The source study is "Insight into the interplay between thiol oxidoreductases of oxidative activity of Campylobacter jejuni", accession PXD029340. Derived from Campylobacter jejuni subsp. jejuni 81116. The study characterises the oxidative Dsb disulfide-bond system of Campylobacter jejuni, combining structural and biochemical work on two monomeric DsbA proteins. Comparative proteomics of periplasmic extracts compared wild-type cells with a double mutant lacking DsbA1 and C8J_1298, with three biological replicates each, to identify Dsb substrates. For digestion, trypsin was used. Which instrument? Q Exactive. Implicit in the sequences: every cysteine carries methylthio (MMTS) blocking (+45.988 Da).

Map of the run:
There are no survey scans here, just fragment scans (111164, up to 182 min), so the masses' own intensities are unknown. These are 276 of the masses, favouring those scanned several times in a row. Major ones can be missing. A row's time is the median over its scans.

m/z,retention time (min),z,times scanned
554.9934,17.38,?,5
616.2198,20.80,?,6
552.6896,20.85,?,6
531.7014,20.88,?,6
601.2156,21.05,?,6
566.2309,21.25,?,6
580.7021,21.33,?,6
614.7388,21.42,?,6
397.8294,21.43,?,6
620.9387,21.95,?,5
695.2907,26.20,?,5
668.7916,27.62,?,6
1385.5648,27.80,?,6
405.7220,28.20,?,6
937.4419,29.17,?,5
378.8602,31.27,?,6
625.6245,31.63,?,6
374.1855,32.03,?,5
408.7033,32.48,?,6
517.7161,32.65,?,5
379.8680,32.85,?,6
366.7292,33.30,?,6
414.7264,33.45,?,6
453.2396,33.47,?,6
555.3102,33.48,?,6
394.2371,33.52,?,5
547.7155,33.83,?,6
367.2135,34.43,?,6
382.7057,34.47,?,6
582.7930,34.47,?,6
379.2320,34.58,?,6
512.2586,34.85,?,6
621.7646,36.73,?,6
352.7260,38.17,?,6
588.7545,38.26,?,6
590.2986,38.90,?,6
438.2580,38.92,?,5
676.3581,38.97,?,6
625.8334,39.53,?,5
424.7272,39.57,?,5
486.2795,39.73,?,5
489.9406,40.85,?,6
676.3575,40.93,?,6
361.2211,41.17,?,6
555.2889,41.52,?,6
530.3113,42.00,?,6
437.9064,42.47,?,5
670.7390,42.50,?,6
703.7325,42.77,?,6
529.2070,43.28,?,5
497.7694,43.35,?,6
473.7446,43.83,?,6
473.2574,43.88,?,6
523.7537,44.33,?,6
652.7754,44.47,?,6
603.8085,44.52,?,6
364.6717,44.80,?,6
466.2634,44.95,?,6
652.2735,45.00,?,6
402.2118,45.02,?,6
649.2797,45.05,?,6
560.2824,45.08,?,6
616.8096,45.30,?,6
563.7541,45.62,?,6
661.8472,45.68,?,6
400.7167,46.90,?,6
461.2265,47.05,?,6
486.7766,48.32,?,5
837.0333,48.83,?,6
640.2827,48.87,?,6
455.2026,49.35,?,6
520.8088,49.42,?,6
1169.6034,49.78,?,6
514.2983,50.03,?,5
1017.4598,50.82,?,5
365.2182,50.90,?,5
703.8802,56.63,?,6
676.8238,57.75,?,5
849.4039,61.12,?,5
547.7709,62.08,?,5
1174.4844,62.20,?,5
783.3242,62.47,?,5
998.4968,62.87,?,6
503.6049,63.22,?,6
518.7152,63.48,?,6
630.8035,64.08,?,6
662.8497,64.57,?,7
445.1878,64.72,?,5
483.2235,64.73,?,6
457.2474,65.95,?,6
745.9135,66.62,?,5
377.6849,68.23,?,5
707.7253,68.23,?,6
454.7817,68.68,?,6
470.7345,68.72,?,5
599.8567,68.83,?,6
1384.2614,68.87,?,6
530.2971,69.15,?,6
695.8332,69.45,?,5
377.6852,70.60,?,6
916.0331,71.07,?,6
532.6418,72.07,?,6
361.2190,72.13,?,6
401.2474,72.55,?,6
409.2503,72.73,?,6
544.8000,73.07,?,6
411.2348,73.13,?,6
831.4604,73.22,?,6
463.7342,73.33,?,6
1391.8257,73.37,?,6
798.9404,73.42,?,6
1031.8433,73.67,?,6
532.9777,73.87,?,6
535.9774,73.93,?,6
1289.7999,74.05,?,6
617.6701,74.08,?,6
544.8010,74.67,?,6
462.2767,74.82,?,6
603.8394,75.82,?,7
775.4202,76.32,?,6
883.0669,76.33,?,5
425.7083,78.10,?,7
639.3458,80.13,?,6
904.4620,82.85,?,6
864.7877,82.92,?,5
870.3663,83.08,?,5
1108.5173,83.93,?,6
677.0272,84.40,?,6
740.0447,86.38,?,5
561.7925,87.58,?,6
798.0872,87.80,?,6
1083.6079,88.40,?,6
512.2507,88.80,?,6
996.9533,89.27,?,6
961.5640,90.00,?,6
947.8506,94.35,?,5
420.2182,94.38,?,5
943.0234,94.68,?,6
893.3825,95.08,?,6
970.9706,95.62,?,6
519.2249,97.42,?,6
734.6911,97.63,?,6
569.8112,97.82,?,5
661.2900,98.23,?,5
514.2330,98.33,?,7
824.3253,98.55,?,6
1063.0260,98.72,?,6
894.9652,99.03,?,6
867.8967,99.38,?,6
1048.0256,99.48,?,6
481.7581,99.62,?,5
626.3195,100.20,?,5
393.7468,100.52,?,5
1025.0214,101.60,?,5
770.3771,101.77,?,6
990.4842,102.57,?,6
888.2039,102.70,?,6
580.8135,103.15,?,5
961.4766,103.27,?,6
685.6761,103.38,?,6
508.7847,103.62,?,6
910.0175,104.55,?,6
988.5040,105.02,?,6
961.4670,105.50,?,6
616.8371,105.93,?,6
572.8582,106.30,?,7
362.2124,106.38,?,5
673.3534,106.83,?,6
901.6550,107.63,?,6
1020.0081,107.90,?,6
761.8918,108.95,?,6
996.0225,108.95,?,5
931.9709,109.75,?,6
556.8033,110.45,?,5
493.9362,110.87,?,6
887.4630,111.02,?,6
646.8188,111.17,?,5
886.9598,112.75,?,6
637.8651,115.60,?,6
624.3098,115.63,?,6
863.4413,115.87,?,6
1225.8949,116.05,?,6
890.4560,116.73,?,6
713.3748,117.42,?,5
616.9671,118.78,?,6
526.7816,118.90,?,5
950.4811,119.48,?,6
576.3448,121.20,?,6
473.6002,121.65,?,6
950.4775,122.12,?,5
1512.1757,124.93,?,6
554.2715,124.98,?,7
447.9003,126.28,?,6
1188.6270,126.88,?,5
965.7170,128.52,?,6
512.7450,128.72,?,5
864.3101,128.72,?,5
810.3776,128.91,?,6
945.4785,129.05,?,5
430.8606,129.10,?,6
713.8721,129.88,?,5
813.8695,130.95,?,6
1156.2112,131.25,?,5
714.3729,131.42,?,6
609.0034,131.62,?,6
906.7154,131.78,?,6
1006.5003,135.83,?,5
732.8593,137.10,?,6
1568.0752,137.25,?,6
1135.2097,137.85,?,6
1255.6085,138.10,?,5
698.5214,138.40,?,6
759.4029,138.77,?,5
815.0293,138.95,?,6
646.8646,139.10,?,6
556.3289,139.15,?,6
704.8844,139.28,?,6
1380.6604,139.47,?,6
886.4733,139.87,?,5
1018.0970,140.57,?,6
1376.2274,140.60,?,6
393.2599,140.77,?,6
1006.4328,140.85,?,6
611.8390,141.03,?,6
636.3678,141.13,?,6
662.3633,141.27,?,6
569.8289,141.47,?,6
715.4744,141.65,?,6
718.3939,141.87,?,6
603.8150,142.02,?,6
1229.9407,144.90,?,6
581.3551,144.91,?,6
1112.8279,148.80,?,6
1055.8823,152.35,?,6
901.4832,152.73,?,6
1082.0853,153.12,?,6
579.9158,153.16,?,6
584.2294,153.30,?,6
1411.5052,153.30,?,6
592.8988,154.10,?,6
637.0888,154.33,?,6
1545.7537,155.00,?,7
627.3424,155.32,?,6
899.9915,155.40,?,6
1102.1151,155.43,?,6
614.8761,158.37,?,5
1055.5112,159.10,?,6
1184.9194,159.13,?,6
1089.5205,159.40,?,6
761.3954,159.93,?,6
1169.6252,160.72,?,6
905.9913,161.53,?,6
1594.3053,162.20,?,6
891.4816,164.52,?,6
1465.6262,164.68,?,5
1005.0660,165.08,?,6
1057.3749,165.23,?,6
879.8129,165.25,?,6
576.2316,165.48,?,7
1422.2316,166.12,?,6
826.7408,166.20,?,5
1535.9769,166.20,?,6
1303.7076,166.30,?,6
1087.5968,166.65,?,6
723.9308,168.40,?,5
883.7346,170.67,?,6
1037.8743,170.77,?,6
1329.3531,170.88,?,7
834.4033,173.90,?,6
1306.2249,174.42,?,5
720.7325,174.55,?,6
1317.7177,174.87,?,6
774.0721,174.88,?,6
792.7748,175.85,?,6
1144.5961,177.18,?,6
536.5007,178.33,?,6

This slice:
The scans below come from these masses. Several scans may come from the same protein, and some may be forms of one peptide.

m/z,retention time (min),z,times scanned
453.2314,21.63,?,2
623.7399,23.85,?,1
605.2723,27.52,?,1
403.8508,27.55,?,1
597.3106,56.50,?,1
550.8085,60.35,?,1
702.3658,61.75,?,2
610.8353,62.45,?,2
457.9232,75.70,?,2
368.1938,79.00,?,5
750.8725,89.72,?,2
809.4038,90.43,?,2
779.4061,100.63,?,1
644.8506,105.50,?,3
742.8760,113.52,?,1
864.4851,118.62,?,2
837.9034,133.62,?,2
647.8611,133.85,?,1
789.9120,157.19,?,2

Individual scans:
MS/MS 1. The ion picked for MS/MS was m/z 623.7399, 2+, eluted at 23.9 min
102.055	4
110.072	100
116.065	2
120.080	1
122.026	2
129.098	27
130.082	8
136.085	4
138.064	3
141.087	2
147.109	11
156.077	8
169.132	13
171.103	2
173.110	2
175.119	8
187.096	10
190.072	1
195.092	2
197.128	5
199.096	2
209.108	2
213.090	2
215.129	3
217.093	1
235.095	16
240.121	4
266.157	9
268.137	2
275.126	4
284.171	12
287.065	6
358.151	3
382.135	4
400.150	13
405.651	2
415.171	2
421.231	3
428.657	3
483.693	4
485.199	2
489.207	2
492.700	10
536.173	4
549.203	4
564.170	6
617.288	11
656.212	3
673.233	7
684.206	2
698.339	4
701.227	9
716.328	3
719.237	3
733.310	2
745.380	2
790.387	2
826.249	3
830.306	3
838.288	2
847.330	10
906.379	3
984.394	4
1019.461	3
Plausible peptides:
  CIHCYNHHK (confidence 0.99)
Ions assigned: 110.072 = imm(H) | 235.095 = a2 | 400.150 = b3 | 284.171 = y2 | 492.700 = y7^2 | 847.330 = y6 | 564.170 = int(HCYN) | 287.065 = int(HC) | 984.394 = y7 | 382.135 = b3-18 | 698.339 = y5 | 275.126 = int(HH) | 830.306 = y6-17 | 826.249 = b6 | 421.231 = y3 | 415.171 = int(YNH) | 268.137 = y4^2

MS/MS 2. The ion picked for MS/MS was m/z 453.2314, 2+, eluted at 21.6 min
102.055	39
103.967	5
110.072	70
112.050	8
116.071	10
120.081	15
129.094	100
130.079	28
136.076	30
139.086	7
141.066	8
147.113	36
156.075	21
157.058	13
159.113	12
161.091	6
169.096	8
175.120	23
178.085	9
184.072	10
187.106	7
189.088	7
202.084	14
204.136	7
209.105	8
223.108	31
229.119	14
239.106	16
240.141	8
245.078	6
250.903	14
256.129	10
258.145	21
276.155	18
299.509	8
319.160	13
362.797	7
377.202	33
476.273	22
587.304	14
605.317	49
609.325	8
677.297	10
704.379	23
Plausible peptides:
  NSVEVTEK (confidence 0.99)
Ions assigned: 605.317 = y5 | 102.055 = imm(E) | 147.113 = y1 | 377.202 = y3 | 704.379 = y6 | 476.273 = y4 | 258.145 = y2-18 | 276.155 = y2 | 587.304 = y5-18 | 202.084 = b2 | 184.072 = b2-18

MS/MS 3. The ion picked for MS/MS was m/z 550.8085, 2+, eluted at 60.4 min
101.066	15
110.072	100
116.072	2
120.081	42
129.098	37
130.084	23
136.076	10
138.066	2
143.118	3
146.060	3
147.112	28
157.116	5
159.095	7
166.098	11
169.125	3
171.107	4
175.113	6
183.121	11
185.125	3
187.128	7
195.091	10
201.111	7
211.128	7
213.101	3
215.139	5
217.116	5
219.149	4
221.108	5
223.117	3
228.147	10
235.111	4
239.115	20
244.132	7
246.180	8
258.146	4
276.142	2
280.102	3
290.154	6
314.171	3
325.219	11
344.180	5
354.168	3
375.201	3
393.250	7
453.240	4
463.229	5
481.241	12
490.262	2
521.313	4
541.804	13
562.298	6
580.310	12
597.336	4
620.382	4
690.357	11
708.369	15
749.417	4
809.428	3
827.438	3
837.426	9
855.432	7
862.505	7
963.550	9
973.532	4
Plausible peptides:
  HTLEVQFVK (confidence 0.75)
  HTIEVQFVK (confidence 0.25)
I/L variants: identical fragment masses.
Ions assigned (first sequence): 110.072 = imm(H) | 120.081 = imm(F) | 147.112 = y1 | 130.084 = y1-17 | 239.115 = b2 | 708.369 = b6 | 541.804 = parent-18^2 | 481.241 = b4 | 580.310 = b5 | 690.357 = b6-18 | 963.550 = y8 | 837.426 = b7-18 | 246.180 = y2 | 393.250 = y3 | 862.505 = y7 | 855.432 = b7 | 562.298 = b5-18 | 215.139 = int(TL) | 344.180 = int(TLE) | 221.108 = b2-18 | 463.229 = b4-18 | 620.382 = y5 | 749.417 = y6 | 521.313 = y4 | 375.201 = int(VQF) | 827.438 = a7

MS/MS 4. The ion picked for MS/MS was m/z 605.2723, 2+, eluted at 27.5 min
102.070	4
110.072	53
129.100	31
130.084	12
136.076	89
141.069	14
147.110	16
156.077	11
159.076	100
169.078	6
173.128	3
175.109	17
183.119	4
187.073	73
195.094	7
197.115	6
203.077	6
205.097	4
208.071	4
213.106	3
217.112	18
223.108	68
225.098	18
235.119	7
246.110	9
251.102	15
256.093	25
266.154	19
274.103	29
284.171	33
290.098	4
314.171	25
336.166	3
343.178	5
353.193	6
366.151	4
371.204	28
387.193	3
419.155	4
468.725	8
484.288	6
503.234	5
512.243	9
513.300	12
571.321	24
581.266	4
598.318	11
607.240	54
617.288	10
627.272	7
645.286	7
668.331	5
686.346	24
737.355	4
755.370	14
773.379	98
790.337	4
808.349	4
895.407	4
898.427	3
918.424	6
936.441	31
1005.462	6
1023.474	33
Plausible peptides:
  DASYSDSLSHK (confidence 0.99)
Ions assigned: 159.076 = a2 | 773.379 = y7 | 136.076 = imm(Y) | 187.073 = b2 | 223.108 = int(SY-28) | 110.072 = imm(H) | 284.171 = y2 | 1023.474 = y9 | 936.441 = y8 | 129.100 = y1-18 | 274.103 = b3 | 371.204 = y3 | 256.093 = b3-18 | 571.321 = y5 | 686.346 = y6 | 225.098 = int(SH) | 251.102 = int(SY) | 755.370 = y7-18 | 130.084 = y1-17 | 512.243 = y9^2 | 246.110 = a3 | 468.725 = y8^2 | 484.288 = y4 | 918.424 = y8-18 | 353.193 = y3-18 | 1005.462 = y9-18 | 668.331 = y6-18 | 503.234 = y9-18^2 | 290.098 = int(SDS) | 419.155 = b4-18 | 387.193 = y7^2

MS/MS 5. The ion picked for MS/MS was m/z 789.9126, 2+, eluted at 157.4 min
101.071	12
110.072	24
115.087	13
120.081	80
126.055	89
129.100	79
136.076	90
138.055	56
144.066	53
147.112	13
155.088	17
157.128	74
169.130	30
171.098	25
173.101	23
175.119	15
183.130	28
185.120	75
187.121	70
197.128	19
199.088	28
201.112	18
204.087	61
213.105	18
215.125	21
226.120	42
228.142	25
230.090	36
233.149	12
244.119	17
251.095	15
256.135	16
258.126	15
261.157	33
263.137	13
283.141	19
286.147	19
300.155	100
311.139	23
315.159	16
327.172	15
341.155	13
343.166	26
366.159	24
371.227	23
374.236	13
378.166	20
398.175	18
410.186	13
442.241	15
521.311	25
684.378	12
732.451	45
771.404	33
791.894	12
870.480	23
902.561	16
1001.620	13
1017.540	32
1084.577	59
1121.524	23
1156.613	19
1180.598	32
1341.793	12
Plausible peptides:
  LADVYFVSYFLNK (confidence 0.99)
Ions assigned: 300.155 = b3 | 136.076 = imm(Y) | 120.081 = imm(F) | 771.404 = y6 | 261.157 = y2 | 1180.598 = y9 | 1017.540 = y8 | 521.311 = y4 | 870.480 = y7 | 378.166 = int(DVY) | 374.236 = y3 | 147.112 = y1 | 684.378 = y5

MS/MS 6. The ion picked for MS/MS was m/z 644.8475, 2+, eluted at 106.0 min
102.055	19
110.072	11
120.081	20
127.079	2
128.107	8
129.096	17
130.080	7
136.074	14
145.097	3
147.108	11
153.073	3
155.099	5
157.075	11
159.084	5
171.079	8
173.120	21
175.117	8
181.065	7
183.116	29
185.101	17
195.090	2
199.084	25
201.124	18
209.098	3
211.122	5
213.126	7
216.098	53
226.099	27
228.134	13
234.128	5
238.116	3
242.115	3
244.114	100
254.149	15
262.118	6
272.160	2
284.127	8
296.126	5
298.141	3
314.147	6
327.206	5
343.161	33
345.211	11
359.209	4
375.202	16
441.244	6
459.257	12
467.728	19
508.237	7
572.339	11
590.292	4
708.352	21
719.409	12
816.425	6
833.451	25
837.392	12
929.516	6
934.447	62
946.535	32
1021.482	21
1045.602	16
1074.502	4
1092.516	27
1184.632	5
Plausible peptides:
  NEVLNFLNTPK (confidence 0.99)
Ions assigned: 216.098 = a2 | 343.161 = b3 | 946.535 = y8 | 833.451 = y7 | 120.081 = imm(F) | 102.055 = imm(E) | 375.202 = int(LNF) | 1045.602 = y9 | 719.409 = y6 | 459.257 = y4 | 345.211 = y3 | 572.339 = y5 | 441.244 = y4-18 | 816.425 = y7-17 | 929.516 = y8-17 | 327.206 = y3-18

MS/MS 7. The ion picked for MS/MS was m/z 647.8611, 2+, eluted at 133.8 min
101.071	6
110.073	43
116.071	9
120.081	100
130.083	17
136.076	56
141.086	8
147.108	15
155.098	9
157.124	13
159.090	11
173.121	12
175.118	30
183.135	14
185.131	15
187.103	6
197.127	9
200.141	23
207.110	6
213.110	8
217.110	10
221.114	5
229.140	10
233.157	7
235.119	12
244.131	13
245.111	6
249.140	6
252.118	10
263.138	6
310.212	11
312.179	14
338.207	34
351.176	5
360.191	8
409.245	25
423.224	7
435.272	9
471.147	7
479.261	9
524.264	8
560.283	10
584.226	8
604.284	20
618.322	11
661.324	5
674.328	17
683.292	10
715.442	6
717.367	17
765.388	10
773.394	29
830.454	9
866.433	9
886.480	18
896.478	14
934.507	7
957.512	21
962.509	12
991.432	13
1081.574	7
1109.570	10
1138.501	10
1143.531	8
Plausible peptides:
  [Gln->pyro-Glu]-QLIALVNHFEK (confidence 0.99)
Ions assigned: 120.081 = imm(F) | 110.073 = imm(H) | 338.207 = b3 | 773.394 = y6 | 409.245 = b4 | 957.512 = y8 | 886.480 = y7 | 674.328 = y5 | 310.212 = a3 | 560.283 = y4 | 197.127 = a2 | 479.261 = y8^2 | 423.224 = y3 | 207.110 = b2-18 | 101.071 = imm(Q) | 351.176 = int(VNH)

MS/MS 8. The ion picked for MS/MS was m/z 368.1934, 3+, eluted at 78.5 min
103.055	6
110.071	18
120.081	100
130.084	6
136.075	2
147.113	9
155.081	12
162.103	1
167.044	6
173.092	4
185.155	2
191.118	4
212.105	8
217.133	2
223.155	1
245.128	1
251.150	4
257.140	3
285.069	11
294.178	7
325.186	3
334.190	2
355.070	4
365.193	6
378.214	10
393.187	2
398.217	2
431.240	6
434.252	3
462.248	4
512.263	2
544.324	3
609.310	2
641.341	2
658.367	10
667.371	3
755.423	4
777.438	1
Plausible peptides:
  EAFPNLHFK (confidence 0.99)
Ions assigned: 120.081 = imm(F) | 110.071 = imm(H) | 378.214 = y6^2 | 658.367 = y5 | 147.113 = y1 | 294.178 = y2 | 365.193 = int(NLH) | 431.240 = y3 | 251.150 = int(LH) | 462.248 = int(PNLH) | 173.092 = a2 | 755.423 = y6 | 544.324 = y4 | 325.186 = int(PNL) | 217.133 = int(FP-28) | 641.341 = y5-17 | 512.263 = int(NLHF) | 609.310 = int(PNLHF) | 398.217 = int(LHF) | 245.128 = int(FP) | 223.155 = int(LH-28)

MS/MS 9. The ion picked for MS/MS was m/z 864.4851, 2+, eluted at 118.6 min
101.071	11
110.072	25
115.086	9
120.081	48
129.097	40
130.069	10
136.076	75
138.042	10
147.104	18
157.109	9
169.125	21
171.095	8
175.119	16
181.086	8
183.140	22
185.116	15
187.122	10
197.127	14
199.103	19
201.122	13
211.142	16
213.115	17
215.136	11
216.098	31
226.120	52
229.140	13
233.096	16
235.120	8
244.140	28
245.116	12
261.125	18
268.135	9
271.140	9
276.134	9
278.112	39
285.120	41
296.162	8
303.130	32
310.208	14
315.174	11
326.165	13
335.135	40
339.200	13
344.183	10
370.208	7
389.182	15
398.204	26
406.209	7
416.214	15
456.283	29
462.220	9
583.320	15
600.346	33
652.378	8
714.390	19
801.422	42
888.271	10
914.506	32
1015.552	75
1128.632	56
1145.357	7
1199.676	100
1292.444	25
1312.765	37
Plausible peptides:
  TNSLIALTLSNPQSLR (confidence 0.99)
Ions assigned: 1199.676 = y11 | 1015.552 = y9 | 1128.632 = b11 | 801.422 = y7 | 285.120 = b3-18 | 1312.765 = y12 | 914.506 = y8 | 303.130 = b3 | 216.098 = b2 | 398.204 = b4-18 | 714.390 = y6 | 175.119 = y1 | 416.214 = b4 | 101.071 = imm(Q) | 157.109 = y1-18
Another precursor seems to contribute: YNGVFQECCQAEDK/2 at m/z 863.32, with 278.112 = b2 | 335.135 = b3 | 462.220 = y4 | 888.271 = y7 | 1292.444 = y10

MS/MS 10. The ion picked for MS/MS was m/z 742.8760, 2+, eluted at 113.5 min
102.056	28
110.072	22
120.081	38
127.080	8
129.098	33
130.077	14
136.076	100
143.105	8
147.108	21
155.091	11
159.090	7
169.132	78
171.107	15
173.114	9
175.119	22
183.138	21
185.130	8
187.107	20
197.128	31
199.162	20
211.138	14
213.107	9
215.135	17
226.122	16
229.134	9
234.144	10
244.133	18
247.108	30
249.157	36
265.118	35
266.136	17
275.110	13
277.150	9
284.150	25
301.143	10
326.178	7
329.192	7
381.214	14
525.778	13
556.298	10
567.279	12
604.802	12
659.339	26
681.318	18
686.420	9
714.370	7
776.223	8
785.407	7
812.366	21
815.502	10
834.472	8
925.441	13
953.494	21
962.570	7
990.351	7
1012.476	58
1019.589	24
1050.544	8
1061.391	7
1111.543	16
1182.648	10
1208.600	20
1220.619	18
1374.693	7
Plausible peptides:
  LYPVSLMNGEFSK (confidence 0.99)
Ions assigned: 136.076 = imm(Y) | 1012.476 = y9 | 120.081 = imm(F) | 249.157 = a2 | 102.056 = imm(E) | 812.366 = y7 | 1208.600 = y11 | 681.318 = y6 | 1111.543 = y10 | 381.214 = y3 | 925.441 = y8 | 567.279 = y5 | 604.802 = y11^2 | 234.144 = y2 | 277.150 = b2

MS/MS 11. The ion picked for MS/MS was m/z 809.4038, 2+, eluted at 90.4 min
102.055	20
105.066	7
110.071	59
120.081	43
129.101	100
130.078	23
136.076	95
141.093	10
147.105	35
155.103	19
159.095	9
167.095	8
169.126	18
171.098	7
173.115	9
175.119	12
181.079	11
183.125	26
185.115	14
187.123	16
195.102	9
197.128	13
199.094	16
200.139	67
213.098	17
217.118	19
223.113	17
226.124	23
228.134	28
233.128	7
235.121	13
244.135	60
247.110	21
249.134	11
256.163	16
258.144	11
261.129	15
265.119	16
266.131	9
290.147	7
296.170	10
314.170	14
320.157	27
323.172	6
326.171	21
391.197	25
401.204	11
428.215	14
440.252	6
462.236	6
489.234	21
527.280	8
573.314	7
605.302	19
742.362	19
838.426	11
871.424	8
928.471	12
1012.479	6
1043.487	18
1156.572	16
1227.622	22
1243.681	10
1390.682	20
Plausible peptides:
  NLYALDSVHGWNTK (confidence 0.99)
Ions assigned: 129.101 = y1-18 | 136.076 = imm(Y) | 200.139 = a2 | 110.071 = imm(H) | 228.134 = b2 | 391.197 = b3 | 1227.622 = y11 | 1390.682 = y12 | 742.362 = y6 | 605.302 = y5 | 1043.487 = y9 | 1156.572 = y10 | 928.471 = y8 | 462.236 = b4

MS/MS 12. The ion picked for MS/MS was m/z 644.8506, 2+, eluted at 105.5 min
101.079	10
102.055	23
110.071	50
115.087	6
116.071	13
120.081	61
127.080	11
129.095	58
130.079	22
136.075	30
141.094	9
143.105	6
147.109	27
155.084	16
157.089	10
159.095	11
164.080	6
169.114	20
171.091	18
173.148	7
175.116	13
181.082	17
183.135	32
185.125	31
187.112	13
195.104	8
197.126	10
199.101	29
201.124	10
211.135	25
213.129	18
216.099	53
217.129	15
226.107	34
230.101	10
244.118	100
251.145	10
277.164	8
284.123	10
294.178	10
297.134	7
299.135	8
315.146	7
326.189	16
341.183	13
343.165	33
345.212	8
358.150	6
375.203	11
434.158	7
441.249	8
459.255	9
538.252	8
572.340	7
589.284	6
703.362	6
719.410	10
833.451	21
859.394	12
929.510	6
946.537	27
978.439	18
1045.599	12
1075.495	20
Same precursor as scan 6. Recurring here: that scan's b3, y3, y4, y5, y6, y7, y8 and y9.
Plausible peptides:
  NEVLNFLNTPK (confidence 0.99)
Ions assigned: 120.081 = imm(F) | 216.099 = a2 | 343.165 = b3 | 946.537 = y8 | 102.055 = imm(E) | 833.451 = y7 | 1045.599 = y9 | 375.203 = int(LNF) | 719.410 = y6 | 459.255 = y4 | 345.212 = y3 | 441.249 = y4-18 | 572.340 = y5 | 929.510 = y8-17

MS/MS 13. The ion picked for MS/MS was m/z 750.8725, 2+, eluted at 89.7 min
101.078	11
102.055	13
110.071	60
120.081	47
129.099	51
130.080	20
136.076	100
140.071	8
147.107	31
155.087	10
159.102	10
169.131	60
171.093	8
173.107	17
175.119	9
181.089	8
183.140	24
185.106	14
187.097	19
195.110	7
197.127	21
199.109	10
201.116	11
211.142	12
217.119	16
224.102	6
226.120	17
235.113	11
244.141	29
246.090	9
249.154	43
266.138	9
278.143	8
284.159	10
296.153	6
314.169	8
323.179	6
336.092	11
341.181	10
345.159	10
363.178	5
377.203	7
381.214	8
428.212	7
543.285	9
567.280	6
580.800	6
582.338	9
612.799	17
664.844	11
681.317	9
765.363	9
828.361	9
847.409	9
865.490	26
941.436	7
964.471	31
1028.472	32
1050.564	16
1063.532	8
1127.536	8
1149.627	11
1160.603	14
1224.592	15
Against scan 10, this peptide measures about 15.99 Da heavier. The peaks in common include that scan's y3, y5 and y6. Moved by the same mass: that scan's y7 to 828.361, y8 to 941.436, y9 to 1028.472, y10 to 1127.536, y11 to 1224.592.
Plausible peptides:
  LYPVSLM[Oxidation]NGEFSK (confidence 0.99)
Ions assigned: 136.076 = imm(Y) | 120.081 = imm(F) | 1028.472 = y9 | 964.471 = y9-64 | 612.799 = y11^2 | 217.119 = y2-17 | 1224.592 = y11 | 102.055 = imm(E) | 284.159 = int(PVS) | 828.361 = y7 | 681.317 = y6 | 1127.536 = y10 | 381.214 = y3 | 941.436 = y8 | 580.800 = y11-64^2 | 567.280 = y5

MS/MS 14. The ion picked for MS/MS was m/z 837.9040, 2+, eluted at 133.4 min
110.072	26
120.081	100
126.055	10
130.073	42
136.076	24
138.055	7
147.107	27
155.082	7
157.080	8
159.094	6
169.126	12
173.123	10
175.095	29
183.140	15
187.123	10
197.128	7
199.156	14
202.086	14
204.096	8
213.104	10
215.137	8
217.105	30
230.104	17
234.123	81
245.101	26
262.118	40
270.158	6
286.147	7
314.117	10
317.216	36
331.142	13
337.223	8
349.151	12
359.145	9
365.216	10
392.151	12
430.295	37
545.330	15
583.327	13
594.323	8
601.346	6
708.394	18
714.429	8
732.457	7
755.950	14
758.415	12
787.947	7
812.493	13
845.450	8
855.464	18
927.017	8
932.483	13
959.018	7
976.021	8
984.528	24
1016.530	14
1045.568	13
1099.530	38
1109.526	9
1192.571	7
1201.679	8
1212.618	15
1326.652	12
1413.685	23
Plausible peptides:
  NFSNLDEFYDIGLK (confidence 0.99)
Ions assigned: 120.081 = imm(F) | 234.123 = a2 | 262.118 = b2 | 1099.530 = y9 | 430.295 = y4 | 317.216 = y3 | 136.076 = imm(Y) | 1413.685 = y12 | 708.394 = y6 | 855.464 = y7 | 545.330 = y5 | 1212.618 = y10 | 331.142 = b3-18 | 1326.652 = y11 | 349.151 = b3

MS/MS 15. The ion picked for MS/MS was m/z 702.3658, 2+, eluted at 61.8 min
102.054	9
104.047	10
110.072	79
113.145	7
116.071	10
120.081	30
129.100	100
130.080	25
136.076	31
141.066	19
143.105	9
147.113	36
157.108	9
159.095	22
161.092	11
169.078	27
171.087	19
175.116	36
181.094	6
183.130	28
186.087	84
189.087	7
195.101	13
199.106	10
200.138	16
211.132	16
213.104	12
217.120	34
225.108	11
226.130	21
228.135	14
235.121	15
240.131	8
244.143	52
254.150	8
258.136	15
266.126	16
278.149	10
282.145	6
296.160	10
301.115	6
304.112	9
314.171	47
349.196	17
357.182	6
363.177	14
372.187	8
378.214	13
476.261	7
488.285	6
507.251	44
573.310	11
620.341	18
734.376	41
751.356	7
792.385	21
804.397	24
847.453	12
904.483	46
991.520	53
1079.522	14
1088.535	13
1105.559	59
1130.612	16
Plausible peptides:
  ANLNSGLNIGTSSR (confidence 0.99)
Ions assigned: 186.087 = b2 | 1105.559 = y11 | 991.520 = y10 | 244.143 = y2-18 | 904.483 = y9 | 507.251 = y5 | 734.376 = y7 | 175.116 = y1 | 620.341 = y6 | 1088.535 = y11-17 | 847.453 = y8 | 157.108 = y1-18 | 372.187 = int(LNSG) | 282.145 = b3-17

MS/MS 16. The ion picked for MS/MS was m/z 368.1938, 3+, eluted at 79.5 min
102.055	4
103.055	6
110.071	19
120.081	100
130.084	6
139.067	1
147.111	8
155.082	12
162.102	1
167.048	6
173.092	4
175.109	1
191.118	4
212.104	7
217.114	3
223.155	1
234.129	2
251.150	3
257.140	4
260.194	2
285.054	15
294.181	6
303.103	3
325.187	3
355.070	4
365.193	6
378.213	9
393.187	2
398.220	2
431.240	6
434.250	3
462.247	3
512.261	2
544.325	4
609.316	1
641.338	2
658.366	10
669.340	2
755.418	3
The same precursor as scan 8. Recurring here: scan 8's y1, y2, y3, y4, y5, y6 and y6^2.
Plausible peptides:
  EAFPNLHFK (confidence 0.99)
Ions assigned: 120.081 = imm(F) | 110.071 = imm(H) | 658.366 = y5 | 378.213 = y6^2 | 147.111 = y1 | 212.104 = int(PN) | 130.084 = y1-17 | 431.240 = y3 | 365.193 = int(NLH) | 294.181 = y2 | 173.092 = a2 | 102.055 = a1 | 544.325 = y4 | 251.150 = int(LH) | 325.187 = int(PNL) | 462.247 = int(PNLH) | 755.418 = y6 | 512.261 = int(NLHF) | 641.338 = y5-17 | 398.220 = int(LHF) | 609.316 = int(PNLHF) | 223.155 = int(LH-28)

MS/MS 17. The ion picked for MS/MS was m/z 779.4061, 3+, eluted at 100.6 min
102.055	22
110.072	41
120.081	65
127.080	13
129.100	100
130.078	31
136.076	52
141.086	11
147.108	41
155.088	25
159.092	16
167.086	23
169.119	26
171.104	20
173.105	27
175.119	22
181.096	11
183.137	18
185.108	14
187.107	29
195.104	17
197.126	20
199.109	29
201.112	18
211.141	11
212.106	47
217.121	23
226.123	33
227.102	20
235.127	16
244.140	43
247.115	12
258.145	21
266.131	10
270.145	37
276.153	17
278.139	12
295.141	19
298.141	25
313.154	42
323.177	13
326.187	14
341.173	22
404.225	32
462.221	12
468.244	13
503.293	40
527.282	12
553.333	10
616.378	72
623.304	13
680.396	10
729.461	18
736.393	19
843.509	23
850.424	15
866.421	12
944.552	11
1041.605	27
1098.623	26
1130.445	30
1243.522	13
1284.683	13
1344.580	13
Plausible peptides:
  VPEPAEINTTGEGPTNIIVGTAR (confidence 0.99)
Ions assigned: 616.378 = y6 | 503.293 = y5 | 404.225 = y4 | 1041.605 = y10 | 1098.623 = y11 | 298.141 = int(EPA) | 843.509 = y8 | 102.055 = imm(E) | 175.119 = y1 | 258.145 = int(VGT) | 197.126 = b2 | 736.393 = b7 | 729.461 = y7 | 850.424 = b8 | 623.304 = b6 | 1284.683 = y13 | 944.552 = y9

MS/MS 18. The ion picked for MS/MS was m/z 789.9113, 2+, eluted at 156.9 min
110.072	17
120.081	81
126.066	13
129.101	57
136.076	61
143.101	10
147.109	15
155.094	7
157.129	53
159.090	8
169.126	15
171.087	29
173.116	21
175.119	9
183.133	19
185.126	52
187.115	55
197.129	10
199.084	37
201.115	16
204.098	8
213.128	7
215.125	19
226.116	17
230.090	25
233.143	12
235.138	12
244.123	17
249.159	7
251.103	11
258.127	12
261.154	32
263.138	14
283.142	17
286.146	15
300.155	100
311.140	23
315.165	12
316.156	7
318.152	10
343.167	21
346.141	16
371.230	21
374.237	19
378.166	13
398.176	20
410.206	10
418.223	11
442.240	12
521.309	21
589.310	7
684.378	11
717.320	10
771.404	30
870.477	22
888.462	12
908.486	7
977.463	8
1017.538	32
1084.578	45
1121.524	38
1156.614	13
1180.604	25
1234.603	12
Same precursor as scan 5. Recurring here: scan 5's y2, y3, y4, y5, y6, y7, y8 and y9.
Plausible peptides:
  LADVYFVSYFLNK (confidence 0.99)
Ions assigned: 300.155 = b3 | 120.081 = imm(F) | 136.076 = imm(Y) | 129.101 = y1-18 | 185.126 = b2 | 1017.538 = y8 | 261.154 = y2 | 771.404 = y6 | 1180.604 = y9 | 870.477 = y7 | 521.309 = y4 | 374.237 = y3 | 378.166 = int(DVY) | 684.378 = y5 | 410.206 = int(VYF)

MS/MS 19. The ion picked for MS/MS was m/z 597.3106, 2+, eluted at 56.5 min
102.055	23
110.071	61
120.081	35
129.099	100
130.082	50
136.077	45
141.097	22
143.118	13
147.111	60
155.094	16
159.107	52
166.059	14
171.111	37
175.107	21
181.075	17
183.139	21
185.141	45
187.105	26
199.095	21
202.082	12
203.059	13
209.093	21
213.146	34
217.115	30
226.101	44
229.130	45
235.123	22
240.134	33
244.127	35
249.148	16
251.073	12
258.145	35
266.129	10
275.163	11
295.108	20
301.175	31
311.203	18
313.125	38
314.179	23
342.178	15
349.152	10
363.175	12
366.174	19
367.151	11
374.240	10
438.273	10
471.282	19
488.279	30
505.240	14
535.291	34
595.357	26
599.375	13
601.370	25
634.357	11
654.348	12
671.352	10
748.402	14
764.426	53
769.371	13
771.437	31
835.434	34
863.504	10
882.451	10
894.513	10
Plausible peptides:
  ENSVYINNIK (confidence 0.99)
Ions assigned: 147.111 = y1 | 764.426 = y6 | 136.077 = imm(Y) | 488.279 = y4 | 601.370 = y5 | 102.055 = a1 | 374.240 = y3 | 863.504 = y7
Another precursor seems to contribute: VLVLDTDYKK/2 at m/z 597.34, with 438.273 = y3 | 654.348 = y5 | 769.371 = y6 | 882.451 = y7

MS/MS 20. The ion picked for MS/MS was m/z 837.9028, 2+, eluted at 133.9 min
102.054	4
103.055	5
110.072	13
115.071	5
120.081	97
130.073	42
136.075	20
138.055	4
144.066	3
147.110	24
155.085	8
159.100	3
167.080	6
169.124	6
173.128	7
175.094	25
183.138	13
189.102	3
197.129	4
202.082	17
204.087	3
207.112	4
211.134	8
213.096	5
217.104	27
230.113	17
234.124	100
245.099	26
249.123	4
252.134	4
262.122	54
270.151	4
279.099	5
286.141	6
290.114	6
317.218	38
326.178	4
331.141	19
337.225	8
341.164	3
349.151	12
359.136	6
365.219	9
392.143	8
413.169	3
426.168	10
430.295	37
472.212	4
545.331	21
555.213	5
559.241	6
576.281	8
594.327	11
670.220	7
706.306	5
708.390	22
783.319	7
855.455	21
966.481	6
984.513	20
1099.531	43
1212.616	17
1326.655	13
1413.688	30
Same precursor as scan 14. The peaks in common include scan 14's y4, y5, y6, y7, y9, y10, y11 and y12.
Plausible peptides:
  NFSNLDEFYDIGLK (confidence 0.99)
Ions assigned: 234.124 = a2 | 120.081 = imm(F) | 262.122 = b2 | 1099.531 = y9 | 317.218 = y3 | 430.295 = y4 | 1413.688 = y12 | 147.110 = y1 | 708.390 = y6 | 855.455 = y7 | 545.331 = y5 | 136.075 = imm(Y) | 984.513 = y8 | 331.141 = b3-18 | 202.082 = int(SN) | 1212.616 = y10 | 1326.655 = y11 | 349.151 = b3 | 426.168 = int(FYD) | 392.143 = int(DEF) | 576.281 = b5 | 286.141 = int(DIG) | 966.481 = y8-18 | 559.241 = b5-17 | 279.099 = int(YD) | 555.213 = int(DEFY) | 102.054 = imm(E)

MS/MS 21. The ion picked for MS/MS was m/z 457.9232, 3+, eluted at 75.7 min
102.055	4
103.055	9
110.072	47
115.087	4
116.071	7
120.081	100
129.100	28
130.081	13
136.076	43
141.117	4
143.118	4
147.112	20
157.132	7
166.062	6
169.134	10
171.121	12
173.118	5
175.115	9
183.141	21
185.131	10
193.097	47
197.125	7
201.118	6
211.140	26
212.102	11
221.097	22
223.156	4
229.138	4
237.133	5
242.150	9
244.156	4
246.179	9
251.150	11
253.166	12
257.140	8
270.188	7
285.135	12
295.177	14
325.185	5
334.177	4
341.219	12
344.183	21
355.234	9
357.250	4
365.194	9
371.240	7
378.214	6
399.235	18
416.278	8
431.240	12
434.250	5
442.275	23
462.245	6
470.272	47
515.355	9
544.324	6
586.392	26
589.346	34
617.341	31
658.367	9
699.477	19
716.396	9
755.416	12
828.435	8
Relative to scan 16, this peptide measures about 269.19 Da heavier. The peaks in common include that scan's y1, y3, y4, y5, y6 and y6^2.
Plausible peptides:
  LREAFPNLHFK (confidence 0.99)
Ions assigned: 120.081 = imm(F) | 110.072 = imm(H) | 470.272 = b4 | 589.346 = a5 | 617.341 = b5 | 442.275 = a4 | 147.112 = y1 | 399.235 = b3 | 755.416 = y6 | 253.166 = b2-17 | 431.240 = y3 | 658.367 = y5 | 365.194 = int(NLH) | 828.435 = b7 | 371.240 = a3 | 462.245 = int(PNLH) | 544.324 = y4 | 378.214 = y6^2 | 325.185 = int(PNL) | 102.055 = imm(E)

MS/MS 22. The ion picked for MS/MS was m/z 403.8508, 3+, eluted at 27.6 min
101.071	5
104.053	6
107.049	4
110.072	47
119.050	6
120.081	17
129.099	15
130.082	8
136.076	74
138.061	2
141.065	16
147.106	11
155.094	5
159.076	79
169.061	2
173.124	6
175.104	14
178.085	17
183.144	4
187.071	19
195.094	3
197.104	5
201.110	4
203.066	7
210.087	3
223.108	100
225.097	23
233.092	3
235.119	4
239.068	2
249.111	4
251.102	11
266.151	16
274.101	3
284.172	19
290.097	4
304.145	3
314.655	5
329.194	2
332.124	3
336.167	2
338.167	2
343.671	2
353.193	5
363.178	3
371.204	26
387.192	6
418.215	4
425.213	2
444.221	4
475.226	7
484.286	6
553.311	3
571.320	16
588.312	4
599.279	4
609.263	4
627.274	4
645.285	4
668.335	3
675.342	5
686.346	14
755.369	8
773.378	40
The same neutral mass as scan 4, in a different charge state and at about the same time. Shared peaks include scan 4's b3, y2, y3, y4, y5, y6, y7 and y7^2.
Plausible peptides:
  DASYSDSLSHK (confidence 0.99)
Ions assigned: 223.108 = int(SY-28) | 159.076 = a2 | 136.076 = imm(Y) | 110.072 = imm(H) | 773.378 = y7 | 371.204 = y3 | 225.097 = int(SH) | 187.071 = b2 | 284.172 = y2 | 571.320 = y5 | 686.346 = y6 | 251.102 = int(SY) | 755.369 = y7-18 | 203.066 = int(SD) | 387.192 = y7^2 | 484.286 = y4 | 353.193 = y3-18 | 197.104 = int(SH-28) | 290.097 = int(SDS) | 553.311 = y5-18 | 274.101 = b3 | 233.092 = int(SY-18) | 668.335 = y6-18 | 425.213 = int(SLSH) | 169.061 = b2-18

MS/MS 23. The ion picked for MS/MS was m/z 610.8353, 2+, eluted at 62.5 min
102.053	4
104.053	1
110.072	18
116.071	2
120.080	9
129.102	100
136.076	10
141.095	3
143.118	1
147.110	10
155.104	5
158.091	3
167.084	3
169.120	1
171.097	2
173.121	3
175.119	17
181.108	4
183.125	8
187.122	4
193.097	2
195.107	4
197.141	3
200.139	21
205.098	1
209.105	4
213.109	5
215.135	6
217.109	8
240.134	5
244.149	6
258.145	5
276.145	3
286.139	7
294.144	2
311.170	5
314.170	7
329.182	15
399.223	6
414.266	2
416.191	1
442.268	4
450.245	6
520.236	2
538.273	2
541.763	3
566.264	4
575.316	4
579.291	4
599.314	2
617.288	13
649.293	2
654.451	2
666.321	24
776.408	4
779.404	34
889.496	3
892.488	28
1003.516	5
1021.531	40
Plausible peptides:
  AKEILSEFQR (confidence 0.99)
Ions assigned: 1021.531 = y8 | 779.404 = y6 | 892.488 = y7 | 666.321 = y5 | 200.139 = b2 | 175.119 = y1 | 329.182 = b3 | 120.080 = imm(F) | 450.245 = y3 | 311.170 = b3-18 | 258.145 = int(KE) | 240.134 = int(KE-18) | 1003.516 = y8-18 | 575.316 = y9^2 | 579.291 = y4 | 442.268 = b4 | 158.091 = y1-17 | 649.293 = y5-17

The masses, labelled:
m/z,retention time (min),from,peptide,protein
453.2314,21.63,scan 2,NSVEVTEK,Flagellar hook protein FlgE (A0A1L1QK18)
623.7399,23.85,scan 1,CIHCYNHHK,Thiol:disulfide interchange protein DsbA (A0A5T1D0W9)
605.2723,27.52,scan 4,DASYSDSLSHK,Thiol:disulfide interchange protein DsbA (A0A5T1D0W9)
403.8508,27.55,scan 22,DASYSDSLSHK,Thiol:disulfide interchange protein DsbA (A0A5T1D0W9)
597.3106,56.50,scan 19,ENSVYINNIK,Periplasmic protein (A0A695G0B0)
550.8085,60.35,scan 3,HTLEVQFVK (I or L uncertain),Flagellar hook protein FlgE (A0A1L1QK18)
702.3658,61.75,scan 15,ANLNSGLNIGTSSR,Flagellar hook protein FlgE (A0A1L1QK18)
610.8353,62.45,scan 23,AKEILSEFQR,Thiol:disulfide interchange protein DsbA (A0A5T1D0W9)
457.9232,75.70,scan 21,LREAFPNLHFK,Thiol:disulfide interchange protein DsbA (A0A5T1D0W9)
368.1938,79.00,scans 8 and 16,EAFPNLHFK,Thiol:disulfide interchange protein DsbA (A0A5T1D0W9)
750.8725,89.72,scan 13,LYPVSLM[Oxidation]NGEFSK,Thiol:disulfide interchange protein DsbA (A0A5T1D0W9)
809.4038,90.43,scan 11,NLYALDSVHGWNTK,Flagellar hook protein FlgE (A0A1L1QK18)
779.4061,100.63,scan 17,VPEPAEINTTGEGPTNIIVGTAR,Flagellar hook protein FlgE (A0A1L1QK18)
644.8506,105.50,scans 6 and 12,NEVLNFLNTPK,Thiol:disulfide interchange protein DsbA (A0A5T1D0W9)
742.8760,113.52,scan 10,LYPVSLMNGEFSK,Thiol:disulfide interchange protein DsbA (A0A5T1D0W9)
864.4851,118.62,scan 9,TNSLIALTLSNPQSLR,Periplasmic protein (A0A695G0B0)
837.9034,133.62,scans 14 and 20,NFSNLDEFYDIGLK,Thiol:disulfide interchange protein DsbA (A0A5T1D0W9)
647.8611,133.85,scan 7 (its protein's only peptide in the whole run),[Gln->pyro-Glu]-QLIALVNHFEK,Uncharacterized protein (A0A5T0I6I0) (rests on one peptide)
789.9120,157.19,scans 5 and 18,LADVYFVSYFLNK,Thiol:disulfide interchange protein DsbA (A0A5T1D0W9)

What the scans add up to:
- Scans 1, 4, 5, 6, 8, 10, 12, 13, 14, 16, 18, 20, 21, 22 and 23: 9 peptides of Thiol:disulfide interchange protein DsbA (E7R33_04645, A0A5T1D0W9). These scans cover residues 47-55, 62-85, 104-127, 130-143 and 150-170 of its 213 residues.
- Scans 2, 3, 11, 15 and 17: 5 peptides of Flagellar hook protein FlgE (A0A1L1QK18). These scans cover residues 176-203, 224-231, 623-631 and 648-670 of its 851 residues.
- Scans 9 and 19: 2 peptides of Periplasmic protein (F0865_05380, A0A695G0B0). These scans cover residues 64-79 and 142-151 of its 268 residues.